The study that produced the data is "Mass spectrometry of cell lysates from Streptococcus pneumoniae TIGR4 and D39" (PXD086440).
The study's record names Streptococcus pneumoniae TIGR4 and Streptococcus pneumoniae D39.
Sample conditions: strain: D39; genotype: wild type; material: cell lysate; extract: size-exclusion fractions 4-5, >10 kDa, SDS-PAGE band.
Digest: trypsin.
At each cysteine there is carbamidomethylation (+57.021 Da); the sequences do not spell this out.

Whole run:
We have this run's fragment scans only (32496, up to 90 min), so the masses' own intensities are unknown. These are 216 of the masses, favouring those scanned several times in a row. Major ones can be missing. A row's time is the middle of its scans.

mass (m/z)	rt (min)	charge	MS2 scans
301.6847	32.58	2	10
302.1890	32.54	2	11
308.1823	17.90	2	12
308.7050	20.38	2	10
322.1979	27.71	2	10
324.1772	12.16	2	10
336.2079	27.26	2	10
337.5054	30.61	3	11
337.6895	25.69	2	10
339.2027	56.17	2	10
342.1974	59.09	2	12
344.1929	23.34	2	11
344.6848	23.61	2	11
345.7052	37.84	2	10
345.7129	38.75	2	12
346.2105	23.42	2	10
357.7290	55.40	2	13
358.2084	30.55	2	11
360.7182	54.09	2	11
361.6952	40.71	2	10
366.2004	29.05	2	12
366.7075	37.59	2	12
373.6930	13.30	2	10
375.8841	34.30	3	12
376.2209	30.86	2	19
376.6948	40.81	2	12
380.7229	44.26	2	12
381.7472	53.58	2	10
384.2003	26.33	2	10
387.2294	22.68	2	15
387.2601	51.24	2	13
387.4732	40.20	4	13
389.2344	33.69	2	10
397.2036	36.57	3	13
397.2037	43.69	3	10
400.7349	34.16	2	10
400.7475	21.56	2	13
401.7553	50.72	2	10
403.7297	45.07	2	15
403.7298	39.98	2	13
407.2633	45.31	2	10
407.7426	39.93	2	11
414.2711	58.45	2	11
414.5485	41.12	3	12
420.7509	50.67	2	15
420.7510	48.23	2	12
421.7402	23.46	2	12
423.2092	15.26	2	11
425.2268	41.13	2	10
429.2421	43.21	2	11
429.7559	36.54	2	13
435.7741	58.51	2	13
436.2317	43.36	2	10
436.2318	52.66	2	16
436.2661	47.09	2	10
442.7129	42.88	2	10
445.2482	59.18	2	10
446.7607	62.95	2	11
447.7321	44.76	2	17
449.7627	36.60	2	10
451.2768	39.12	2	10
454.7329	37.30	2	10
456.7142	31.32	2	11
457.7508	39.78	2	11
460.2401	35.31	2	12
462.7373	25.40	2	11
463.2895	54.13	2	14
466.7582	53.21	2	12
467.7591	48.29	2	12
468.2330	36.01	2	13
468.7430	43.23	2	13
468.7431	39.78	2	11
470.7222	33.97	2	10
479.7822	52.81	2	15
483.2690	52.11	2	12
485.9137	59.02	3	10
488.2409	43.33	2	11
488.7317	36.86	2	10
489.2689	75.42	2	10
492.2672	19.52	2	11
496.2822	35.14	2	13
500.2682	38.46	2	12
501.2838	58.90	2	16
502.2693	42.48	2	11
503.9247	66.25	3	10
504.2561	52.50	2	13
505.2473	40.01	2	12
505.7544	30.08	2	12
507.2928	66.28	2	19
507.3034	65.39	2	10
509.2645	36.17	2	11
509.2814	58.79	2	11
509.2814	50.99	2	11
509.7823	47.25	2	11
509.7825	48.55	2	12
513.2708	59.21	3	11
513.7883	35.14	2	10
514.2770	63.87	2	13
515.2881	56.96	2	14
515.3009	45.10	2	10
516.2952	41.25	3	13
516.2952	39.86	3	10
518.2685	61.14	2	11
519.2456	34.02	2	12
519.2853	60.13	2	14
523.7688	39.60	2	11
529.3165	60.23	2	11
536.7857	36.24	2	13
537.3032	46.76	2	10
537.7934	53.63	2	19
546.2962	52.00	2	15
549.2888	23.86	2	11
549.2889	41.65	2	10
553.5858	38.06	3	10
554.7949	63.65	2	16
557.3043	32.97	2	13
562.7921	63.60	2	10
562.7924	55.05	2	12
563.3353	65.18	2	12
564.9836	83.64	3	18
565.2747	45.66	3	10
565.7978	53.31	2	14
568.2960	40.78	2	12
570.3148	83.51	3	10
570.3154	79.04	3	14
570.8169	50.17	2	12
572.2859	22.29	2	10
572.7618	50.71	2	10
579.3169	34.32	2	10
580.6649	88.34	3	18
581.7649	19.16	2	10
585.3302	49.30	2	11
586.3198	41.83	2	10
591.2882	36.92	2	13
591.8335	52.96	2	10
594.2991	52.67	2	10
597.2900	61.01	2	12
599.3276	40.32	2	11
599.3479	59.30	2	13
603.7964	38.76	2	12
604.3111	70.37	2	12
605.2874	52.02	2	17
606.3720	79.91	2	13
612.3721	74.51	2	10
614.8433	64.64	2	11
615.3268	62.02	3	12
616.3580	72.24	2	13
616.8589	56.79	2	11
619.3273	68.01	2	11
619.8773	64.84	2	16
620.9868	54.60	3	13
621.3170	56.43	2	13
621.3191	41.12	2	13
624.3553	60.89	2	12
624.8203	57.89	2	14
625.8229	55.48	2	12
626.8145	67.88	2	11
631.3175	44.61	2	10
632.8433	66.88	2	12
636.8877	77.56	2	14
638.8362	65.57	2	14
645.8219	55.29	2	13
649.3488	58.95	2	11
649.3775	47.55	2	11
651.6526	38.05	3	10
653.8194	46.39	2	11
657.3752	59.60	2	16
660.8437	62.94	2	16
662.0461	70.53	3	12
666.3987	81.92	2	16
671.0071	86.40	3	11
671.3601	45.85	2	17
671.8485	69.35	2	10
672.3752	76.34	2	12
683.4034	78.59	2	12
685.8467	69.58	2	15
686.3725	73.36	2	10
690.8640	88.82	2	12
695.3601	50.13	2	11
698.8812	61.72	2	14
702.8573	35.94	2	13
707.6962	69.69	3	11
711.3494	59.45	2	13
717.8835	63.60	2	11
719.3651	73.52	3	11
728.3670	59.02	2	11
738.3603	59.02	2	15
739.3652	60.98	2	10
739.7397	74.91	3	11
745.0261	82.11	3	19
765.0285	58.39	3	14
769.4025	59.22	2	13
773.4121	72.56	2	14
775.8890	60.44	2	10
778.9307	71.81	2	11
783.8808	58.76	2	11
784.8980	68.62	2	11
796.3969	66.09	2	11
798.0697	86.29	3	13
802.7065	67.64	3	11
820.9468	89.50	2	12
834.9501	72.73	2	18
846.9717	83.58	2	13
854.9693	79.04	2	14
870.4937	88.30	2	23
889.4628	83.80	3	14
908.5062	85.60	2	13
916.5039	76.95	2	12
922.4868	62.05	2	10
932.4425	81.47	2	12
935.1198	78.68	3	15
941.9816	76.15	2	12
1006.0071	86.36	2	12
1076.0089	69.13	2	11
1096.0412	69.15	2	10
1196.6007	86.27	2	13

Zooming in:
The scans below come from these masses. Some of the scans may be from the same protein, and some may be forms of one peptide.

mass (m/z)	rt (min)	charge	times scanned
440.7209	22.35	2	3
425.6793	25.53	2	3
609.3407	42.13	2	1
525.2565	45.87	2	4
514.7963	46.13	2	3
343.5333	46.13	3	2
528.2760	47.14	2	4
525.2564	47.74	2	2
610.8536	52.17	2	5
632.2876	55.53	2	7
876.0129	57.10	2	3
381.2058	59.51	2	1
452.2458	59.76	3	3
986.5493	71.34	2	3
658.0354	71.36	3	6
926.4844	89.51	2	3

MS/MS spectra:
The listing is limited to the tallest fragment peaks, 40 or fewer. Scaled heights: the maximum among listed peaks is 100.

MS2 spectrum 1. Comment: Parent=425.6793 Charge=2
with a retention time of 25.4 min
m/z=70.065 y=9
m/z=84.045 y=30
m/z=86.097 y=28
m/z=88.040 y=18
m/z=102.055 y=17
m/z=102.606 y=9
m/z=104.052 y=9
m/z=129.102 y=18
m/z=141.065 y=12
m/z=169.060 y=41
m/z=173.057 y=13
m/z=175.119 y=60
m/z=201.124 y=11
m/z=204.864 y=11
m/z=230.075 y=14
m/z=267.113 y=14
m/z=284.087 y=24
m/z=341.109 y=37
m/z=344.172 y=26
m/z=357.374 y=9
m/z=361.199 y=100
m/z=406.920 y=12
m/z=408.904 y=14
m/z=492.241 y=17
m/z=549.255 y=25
Putative IDs: {"EGDGMWR": 0.98}
Source protein: Endopeptidase O (pepO, A0A0H2ZQ35)
Ion assignments:
- 361.199: y2
- 175.119: y1
- 169.060: b2-H2O
- 341.109: b4-H2O
- 84.045: imm E-H2O
- 344.172: y2-NH3
- 549.255: y4
- 284.087: b3-H2O
- 88.040: imm D
- 492.241: y3
- 102.055: a1
- 230.075: int. GDG
- 173.057: int. GD
- 104.052: imm M

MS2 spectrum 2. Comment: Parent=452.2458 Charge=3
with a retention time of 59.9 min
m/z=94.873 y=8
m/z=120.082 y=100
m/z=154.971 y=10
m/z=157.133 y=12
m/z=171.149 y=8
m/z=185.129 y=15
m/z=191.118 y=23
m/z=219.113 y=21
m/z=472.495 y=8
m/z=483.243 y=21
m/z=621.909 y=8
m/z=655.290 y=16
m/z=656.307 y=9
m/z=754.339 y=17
Putative IDs: {"FAALVVVGDHNGR": 0.90}
Source protein: Small ribosomal subunit protein uS5 (rpsE, Q04ML9)
Ion assignments:
- 120.082: imm F
- 191.118: a2
- 219.113: b2
- 483.243: y4
- 655.290: y6
- 185.129: int. AL
- 157.133: int. AL-CO

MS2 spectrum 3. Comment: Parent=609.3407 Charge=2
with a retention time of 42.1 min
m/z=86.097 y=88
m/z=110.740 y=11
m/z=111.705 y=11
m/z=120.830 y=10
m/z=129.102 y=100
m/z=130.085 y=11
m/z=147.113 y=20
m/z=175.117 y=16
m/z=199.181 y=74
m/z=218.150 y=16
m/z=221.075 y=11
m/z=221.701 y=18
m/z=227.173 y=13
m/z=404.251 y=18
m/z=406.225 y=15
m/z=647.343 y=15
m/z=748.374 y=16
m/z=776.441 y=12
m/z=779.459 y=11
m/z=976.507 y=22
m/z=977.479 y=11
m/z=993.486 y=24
Putative IDs: {"KLAEEAGLSTAK": 0.90}
Source protein: tRNA-specific 2-thiouridylase MnmA (mnmA, Q04MV1)
Ion assignments:
- 129.102: y1-H2O
- 86.097: imm L/I
- 976.507: y10
- 147.113: y1
- 218.150: y2
- 406.225: y4
- 130.085: y1-NH3

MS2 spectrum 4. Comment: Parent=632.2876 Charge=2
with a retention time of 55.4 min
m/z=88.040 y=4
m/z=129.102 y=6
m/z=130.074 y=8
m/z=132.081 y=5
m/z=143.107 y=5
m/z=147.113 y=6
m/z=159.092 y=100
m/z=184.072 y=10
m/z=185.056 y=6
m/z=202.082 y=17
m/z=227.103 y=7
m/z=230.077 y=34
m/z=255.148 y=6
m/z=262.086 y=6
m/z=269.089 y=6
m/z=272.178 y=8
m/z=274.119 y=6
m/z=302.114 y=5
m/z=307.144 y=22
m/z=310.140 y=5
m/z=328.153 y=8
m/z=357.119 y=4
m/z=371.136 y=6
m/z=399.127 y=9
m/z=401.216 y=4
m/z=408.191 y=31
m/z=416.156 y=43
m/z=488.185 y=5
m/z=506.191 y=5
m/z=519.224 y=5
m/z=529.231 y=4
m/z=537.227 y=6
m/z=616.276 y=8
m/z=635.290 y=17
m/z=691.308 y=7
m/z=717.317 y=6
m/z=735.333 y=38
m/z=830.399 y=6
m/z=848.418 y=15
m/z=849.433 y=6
Putative IDs: {"NDWLTPETCK": 0.99}
Source protein: Endopeptidase O (pepO, A0A0H2ZQ35)
Ion assignments:
- 159.092: imm W
- 416.156: b3
- 735.333: y6
- 230.077: b2
- 408.191: y3
- 307.144: y2
- 202.082: a2
- 848.418: y7
- 399.127: b3-NH3
- 328.153: int. TPE
- 616.276: y5-H2O
- 227.103: int. PE
- 129.102: y1-H2O
- 262.086: int. TC
- 830.399: y7-H2O
- 274.119: int. DW-CO
- 147.113: y1
- 717.317: y6-H2O
- 302.114: int. DW
- 310.140: int. TPE-H2O
- 519.224: y4-H2O
- 88.040: imm D
- 401.216: int. WLT

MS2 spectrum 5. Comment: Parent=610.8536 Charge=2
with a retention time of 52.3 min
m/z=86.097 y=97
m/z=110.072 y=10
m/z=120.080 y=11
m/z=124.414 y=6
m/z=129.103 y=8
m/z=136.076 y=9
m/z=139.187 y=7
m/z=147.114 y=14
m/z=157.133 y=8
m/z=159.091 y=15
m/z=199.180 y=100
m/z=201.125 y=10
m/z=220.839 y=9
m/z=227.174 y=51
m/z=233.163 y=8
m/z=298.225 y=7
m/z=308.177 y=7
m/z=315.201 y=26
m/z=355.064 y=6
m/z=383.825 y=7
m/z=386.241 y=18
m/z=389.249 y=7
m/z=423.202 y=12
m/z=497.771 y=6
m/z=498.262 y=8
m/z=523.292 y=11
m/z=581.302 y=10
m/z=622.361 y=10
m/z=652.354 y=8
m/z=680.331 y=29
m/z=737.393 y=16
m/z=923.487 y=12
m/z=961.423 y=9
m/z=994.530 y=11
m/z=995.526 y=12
Putative IDs: {"LLASVDVHAPAK": 0.99}
Source protein: Endopeptidase O (pepO, A0A0H2ZQ35)
Ion assignments:
- 199.180: a2
- 86.097: imm L/I
- 227.174: b2
- 315.201: y3
- 386.241: y4
- 737.393: y7
- 147.114: y1
- 923.487: y9
- 995.526: y10 iso1
- 994.530: y10
- 523.292: y5
- 110.072: imm H
- 201.125: y2-NH3
- 622.361: y6
- 129.103: y1-H2O
- 497.771: y10 2+

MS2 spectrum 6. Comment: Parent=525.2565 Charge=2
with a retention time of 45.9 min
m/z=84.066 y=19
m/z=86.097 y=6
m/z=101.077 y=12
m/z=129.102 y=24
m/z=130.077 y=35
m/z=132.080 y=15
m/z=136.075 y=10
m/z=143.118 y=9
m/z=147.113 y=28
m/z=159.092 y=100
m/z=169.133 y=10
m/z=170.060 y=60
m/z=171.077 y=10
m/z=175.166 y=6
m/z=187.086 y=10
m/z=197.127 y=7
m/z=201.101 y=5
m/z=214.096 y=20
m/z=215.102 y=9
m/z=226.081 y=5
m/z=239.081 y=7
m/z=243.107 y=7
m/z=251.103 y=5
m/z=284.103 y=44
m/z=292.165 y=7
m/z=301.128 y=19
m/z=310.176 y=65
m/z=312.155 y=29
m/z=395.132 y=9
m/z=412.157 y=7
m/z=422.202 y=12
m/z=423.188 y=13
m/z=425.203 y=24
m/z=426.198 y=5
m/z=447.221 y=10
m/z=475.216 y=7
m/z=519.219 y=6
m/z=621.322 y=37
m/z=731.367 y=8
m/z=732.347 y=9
Putative IDs: {"WNQPVDYK": 0.99}
Source protein: Endopeptidase O (pepO, A0A0H2ZQ35)
Ion assignments:
- 159.092: imm W
- 310.176: y2
- 284.103: b2-NH3
- 621.322: y5
- 312.155: int. PVD
- 147.113: y1
- 129.102: y1-H2O
- 425.203: y3
- 301.128: b2
- 136.075: imm Y
- 169.133: int. PV-CO
- 732.347: y6-NH3
- 215.102: int. VD
- 731.367: y6-H2O
- 243.107: int. NQ
- 412.157: b3-NH3
- 197.127: int. PV
- 292.165: y2-H2O
- 475.216: int. PVDY

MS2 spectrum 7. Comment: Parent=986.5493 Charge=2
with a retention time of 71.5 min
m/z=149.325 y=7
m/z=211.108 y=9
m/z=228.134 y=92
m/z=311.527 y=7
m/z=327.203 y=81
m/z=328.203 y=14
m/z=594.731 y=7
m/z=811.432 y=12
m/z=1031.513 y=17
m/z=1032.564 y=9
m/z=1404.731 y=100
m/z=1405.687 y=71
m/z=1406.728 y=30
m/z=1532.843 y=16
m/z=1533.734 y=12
Putative IDs: {"LNVIKPYIGYPEELPAR": 0.90}
Source protein: Endopeptidase O (pepO, A0A0H2ZQ35)
Ion assignments:
- 1404.731: y12
- 228.134: b2
- 327.203: b3
- 1031.513: y9
- 811.432: y7
- 211.108: b2-NH3

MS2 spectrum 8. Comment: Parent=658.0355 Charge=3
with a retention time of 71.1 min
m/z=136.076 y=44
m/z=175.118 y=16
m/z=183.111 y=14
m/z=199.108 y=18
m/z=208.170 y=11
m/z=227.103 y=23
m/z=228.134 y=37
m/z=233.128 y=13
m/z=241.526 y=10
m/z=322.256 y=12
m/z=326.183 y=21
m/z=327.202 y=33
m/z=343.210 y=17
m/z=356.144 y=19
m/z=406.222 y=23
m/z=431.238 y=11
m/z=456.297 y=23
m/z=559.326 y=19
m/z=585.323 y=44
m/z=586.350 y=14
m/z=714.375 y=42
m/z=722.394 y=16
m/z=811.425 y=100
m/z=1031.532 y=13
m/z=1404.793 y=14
The same neutral mass as scan 7, in a different charge state and at about the same time. The peaks in common include scan 7's b2, b3, y7 and y9.
Putative IDs: {"LNVIKPYIGYPEELPAR": 0.99}
Source protein: Endopeptidase O (pepO, A0A0H2ZQ35)
Ion assignments:
- 811.425: y7
- 136.076: imm Y
- 714.375: y6
- 228.134: b2
- 327.202: b3
- 227.103: int. PE
- 406.222: y7 2+
- 456.297: y4
- 326.183: y3-NH3
- 356.144: int. PEE
- 199.108: int. PE-CO
- 343.210: y3
- 175.118: y1
- 1031.532: y9

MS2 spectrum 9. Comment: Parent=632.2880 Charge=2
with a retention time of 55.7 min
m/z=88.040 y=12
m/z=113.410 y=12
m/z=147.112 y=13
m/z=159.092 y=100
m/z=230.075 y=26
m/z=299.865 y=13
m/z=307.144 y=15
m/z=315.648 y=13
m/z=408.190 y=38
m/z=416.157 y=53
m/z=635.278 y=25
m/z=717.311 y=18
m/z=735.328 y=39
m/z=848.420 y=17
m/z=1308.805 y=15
The same precursor as scan 4 and at about the same time. Recurring here: that scan's b2, b3, y1, y2, y3, y6 and y7.
Putative IDs: {"NDWLTPETCK": 0.99}
Source protein: Endopeptidase O (pepO, A0A0H2ZQ35)
Ion assignments:
- 159.092: imm W
- 416.157: b3
- 735.328: y6
- 408.190: y3
- 230.075: b2
- 717.311: y6-H2O
- 848.420: y7
- 307.144: y2
- 147.112: y1
- 88.040: imm D

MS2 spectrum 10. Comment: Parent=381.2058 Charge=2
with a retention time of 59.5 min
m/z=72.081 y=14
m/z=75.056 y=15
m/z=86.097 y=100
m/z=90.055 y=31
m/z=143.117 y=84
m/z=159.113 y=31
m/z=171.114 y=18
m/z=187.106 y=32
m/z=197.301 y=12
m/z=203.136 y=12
Putative IDs: {"GISVSDLA": 0.90}
Source protein: Small ribosomal subunit protein uS5 (rpsE, Q04ML9)
Ion assignments:
- 86.097: imm L/I
- 143.117: a2
- 187.106: int. SV
- 90.055: y1
- 159.113: int. SV-CO
- 171.114: b2
- 72.081: imm V
- 203.136: y2

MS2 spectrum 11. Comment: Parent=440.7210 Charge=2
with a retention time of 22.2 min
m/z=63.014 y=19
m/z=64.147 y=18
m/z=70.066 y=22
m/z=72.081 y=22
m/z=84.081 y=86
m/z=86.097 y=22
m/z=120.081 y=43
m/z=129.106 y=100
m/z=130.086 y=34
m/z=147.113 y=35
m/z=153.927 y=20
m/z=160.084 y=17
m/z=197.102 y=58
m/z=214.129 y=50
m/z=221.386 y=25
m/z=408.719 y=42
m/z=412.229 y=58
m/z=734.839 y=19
Putative IDs: {"GRPEFM[+15.9949]K": 0.90}
Source protein: Endopeptidase O (pepO, A0A0H2ZQ35)
Ion assignments:
- 84.081: imm K-NH3
- 197.102: b2-NH3
- 214.129: b2
- 120.081: imm F
- 408.719: p-CH4SO 2+
- 147.113: y1
- 130.086: y1-NH3
- 70.066: imm P

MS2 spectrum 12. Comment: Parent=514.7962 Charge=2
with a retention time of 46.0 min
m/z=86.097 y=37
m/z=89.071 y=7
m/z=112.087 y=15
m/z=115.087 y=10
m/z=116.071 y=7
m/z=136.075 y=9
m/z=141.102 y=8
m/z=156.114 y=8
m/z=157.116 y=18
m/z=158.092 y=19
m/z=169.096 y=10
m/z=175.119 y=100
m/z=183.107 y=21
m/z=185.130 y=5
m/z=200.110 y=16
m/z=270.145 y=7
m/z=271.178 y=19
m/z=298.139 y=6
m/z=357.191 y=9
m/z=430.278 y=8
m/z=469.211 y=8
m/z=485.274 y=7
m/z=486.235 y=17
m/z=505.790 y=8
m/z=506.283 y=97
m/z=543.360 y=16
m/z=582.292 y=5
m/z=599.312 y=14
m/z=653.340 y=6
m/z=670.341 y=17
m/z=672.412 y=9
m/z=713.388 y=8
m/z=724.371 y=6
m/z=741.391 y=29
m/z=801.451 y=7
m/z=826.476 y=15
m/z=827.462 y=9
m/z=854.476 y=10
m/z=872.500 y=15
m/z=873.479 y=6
Putative IDs: {"RAEEIAALR": 0.99}
Source protein: Small ribosomal subunit protein uS5 (rpsE, Q04ML9)
Ion assignments:
- 175.119: y1
- 506.283: p-NH3 2+
- 86.097: imm L/I
- 741.391: b7
- 271.178: y2-NH3
- 158.092: y1-NH3
- 486.235: b4
- 670.341: b6
- 543.360: y5
- 112.087: imm R-NH3
- 826.476: a8
- 872.500: y8
- 599.312: b5
- 854.476: b8
- 357.191: b3
- 672.412: y6
- 430.278: y4
- 505.790: p-H2O 2+
- 469.211: b4-NH3
- 801.451: y7
- 724.371: b7-NH3
- 185.130: int. IA
- 582.292: b5-NH3

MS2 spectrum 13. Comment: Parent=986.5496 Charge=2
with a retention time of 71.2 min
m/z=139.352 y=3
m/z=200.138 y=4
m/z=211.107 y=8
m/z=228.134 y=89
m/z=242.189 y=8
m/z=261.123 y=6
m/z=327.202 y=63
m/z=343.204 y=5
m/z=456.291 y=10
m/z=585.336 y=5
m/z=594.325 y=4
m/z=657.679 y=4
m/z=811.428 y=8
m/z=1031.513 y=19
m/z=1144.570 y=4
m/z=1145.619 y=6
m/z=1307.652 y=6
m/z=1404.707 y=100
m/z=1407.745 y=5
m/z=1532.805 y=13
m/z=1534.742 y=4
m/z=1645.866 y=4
The same neutral mass as scan 8, at another charge and at about the same time. Recurring here: that scan's b2, b3, y3, y4, y7 and y9.
Putative IDs: {"LNVIKPYIGYPEELPAR": 0.99}
Source protein: Endopeptidase O (pepO, A0A0H2ZQ35)
Ion assignments:
- 1404.707: y12
- 228.134: b2
- 327.202: b3
- 1031.513: y9
- 1532.805: y13
- 456.291: y4
- 211.107: b2-NH3
- 811.428: y7
- 1307.652: y11
- 261.123: int. PY
- 343.204: y3
- 585.336: y5
- 1645.866: y14
- 200.138: a2

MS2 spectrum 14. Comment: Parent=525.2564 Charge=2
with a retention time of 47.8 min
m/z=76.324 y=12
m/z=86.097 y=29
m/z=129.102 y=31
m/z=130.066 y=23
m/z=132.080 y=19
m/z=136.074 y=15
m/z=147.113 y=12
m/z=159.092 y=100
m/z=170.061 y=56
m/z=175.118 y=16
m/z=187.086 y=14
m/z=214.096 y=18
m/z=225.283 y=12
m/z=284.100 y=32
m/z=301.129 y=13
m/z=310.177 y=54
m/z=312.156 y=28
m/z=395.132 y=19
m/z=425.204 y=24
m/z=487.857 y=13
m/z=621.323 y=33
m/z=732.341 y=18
The same precursor as scan 6, but 2 min later. Recurring here: that scan's b2, y1, y2, y3 and y5.
Putative IDs: {"WNQPVDYK": 0.99}
Source protein: Endopeptidase O (pepO, A0A0H2ZQ35)
Ion assignments:
- 159.092: imm W
- 310.177: y2
- 621.323: y5
- 284.100: b2-NH3
- 129.102: y1-H2O
- 312.156: int. PVD
- 425.204: y3
- 136.074: imm Y
- 301.129: b2
- 147.113: y1

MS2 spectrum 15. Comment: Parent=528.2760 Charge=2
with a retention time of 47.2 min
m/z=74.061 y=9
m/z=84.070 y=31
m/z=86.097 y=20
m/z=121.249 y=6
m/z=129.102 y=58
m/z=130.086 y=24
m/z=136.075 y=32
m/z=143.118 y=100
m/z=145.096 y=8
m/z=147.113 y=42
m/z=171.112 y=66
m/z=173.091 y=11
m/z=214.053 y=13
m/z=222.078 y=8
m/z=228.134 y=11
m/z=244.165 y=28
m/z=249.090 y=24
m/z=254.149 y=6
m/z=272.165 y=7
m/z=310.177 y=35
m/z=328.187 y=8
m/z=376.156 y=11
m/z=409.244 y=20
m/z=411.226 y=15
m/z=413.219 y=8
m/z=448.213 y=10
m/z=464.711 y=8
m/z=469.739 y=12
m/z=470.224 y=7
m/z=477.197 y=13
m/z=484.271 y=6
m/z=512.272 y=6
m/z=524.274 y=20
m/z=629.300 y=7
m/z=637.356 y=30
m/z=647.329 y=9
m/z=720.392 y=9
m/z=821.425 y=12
Putative IDs: {"VATM[+15.9949]IDVYK": 0.99}
Source protein: Endopeptidase O (pepO, A0A0H2ZQ35)
Ion assignments:
- 143.118: a2
- 171.112: b2
- 129.102: y1-H2O
- 147.113: y1
- 310.177: y2
- 136.075: imm Y
- 637.356: y5
- 244.165: a3
- 130.086: y1-NH3
- 249.090: int. TM[+15.9949]
- 86.097: imm L/I
- 409.244: y3
- 524.274: y4
- 469.739: y8-H2O 2+
- 376.156: int. M[+15.9949]ID
- 173.091: int. AT
- 720.392: y6-CH4SO
- 74.061: imm T
- 145.096: int. AT-CO
- 328.187: int. IDV
- 470.224: y8-NH3 2+
- 629.300: b6-H2O
- 272.165: b3
- 254.149: b3-H2O

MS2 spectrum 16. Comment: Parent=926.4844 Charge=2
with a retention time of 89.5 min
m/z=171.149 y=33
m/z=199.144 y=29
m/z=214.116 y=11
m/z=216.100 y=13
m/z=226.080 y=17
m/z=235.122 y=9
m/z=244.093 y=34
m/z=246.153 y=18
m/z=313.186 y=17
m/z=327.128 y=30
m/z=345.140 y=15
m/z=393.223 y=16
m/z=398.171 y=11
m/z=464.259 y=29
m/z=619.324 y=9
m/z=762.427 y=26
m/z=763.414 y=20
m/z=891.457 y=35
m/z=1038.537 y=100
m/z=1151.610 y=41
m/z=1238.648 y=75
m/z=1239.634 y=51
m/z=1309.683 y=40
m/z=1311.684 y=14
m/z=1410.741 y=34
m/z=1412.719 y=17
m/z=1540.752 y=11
Putative IDs: {"VVNETASLFENALAFAR": 0.99}
Source protein: Endopeptidase O (pepO, A0A0H2ZQ35)
Ion assignments:
- 1038.537: y9
- 1238.648: y11
- 1151.610: y10
- 1309.683: y12
- 891.457: y8
- 1410.741: y13
- 244.093: int. NE
- 171.149: a2
- 327.128: int. NET-H2O
- 199.144: b2
- 464.259: y4
- 762.427: y7
- 246.153: y2
- 313.186: b3
- 226.080: int. NE-H2O
- 393.223: y3
- 345.140: int. NET
- 214.116: int. VN

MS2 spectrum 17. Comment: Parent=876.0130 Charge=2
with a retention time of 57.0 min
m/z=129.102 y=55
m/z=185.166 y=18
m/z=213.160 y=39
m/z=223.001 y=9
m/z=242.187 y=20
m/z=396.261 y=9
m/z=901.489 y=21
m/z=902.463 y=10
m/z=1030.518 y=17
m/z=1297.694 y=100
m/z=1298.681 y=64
Putative IDs: {"VLLKPAVEGSGVAAGGAVR": 0.60}
Source protein: Small ribosomal subunit protein uS5 (rpsE, Q04ML9), if the peptide is right
Ion assignments:
- 1297.694: y15
- 213.160: b2
- 901.489: y11
- 242.187: int. LK
- 185.166: a2
- 1030.518: y12
- 396.261: int. KPAV

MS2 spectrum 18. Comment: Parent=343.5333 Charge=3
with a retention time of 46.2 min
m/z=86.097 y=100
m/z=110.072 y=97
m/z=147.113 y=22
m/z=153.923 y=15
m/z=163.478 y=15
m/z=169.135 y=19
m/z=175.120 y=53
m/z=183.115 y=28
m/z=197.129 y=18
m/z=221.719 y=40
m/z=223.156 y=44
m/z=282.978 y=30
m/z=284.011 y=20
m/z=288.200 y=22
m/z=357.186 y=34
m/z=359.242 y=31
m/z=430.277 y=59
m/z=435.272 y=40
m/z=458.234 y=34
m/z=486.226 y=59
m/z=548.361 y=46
The same neutral mass as scan 12, in a different charge state and at about the same time. Recurring here: scan 12's b3, b4, y1 and y4.
Putative IDs: {"RAEEIAALR": 0.99}
Source protein: Small ribosomal subunit protein uS5 (rpsE, Q04ML9)
Ion assignments:
- 86.097: imm L/I
- 486.226: b4
- 430.277: y4
- 175.120: y1
- 357.186: b3
- 458.234: a4
- 359.242: y3
- 288.200: y2

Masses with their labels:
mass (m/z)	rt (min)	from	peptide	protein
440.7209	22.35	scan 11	GRPEFM[+15.9949]K	pepO
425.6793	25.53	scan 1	EGDGMWR	pepO
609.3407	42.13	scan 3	KLAEEAGLSTAK	mnmA
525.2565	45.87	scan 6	WNQPVDYK	pepO
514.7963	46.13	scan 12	RAEEIAALR	rpsE
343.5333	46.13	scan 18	RAEEIAALR	rpsE
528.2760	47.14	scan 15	VATM[+15.9949]IDVYK	pepO
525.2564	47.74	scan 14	WNQPVDYK	pepO
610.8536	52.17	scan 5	LLASVDVHAPAK	pepO
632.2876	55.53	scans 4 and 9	NDWLTPETCK	pepO
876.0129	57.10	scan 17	VLLKPAVEGSGVAAGGAVR (uncertain)	rpsE, if the peptide is right
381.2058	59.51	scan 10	GISVSDLA	rpsE
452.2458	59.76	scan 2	FAALVVVGDHNGR	rpsE
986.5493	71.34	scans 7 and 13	LNVIKPYIGYPEELPAR	pepO
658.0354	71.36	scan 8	LNVIKPYIGYPEELPAR	pepO
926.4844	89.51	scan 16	VVNETASLFENALAFAR	pepO

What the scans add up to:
- Scans 1, 4, 5, 6, 7, 8, 9, 11, 13, 14, 15 and 16: 8 peptides of Endopeptidase O (pepO, A0A0H2ZQ35). These scans cover residues 344-352, 358-367, 373-389, 394-410, 420-427, 576-594 and 615-621 of its 630 residues.
- Scans 2, 10, 12 and 18: 3 peptides of Small ribosomal subunit protein uS5 (rpsE, Q04ML9). These scans cover residues 32-44 and 148-164 of its 164 residues. Scan 17 may belong here too.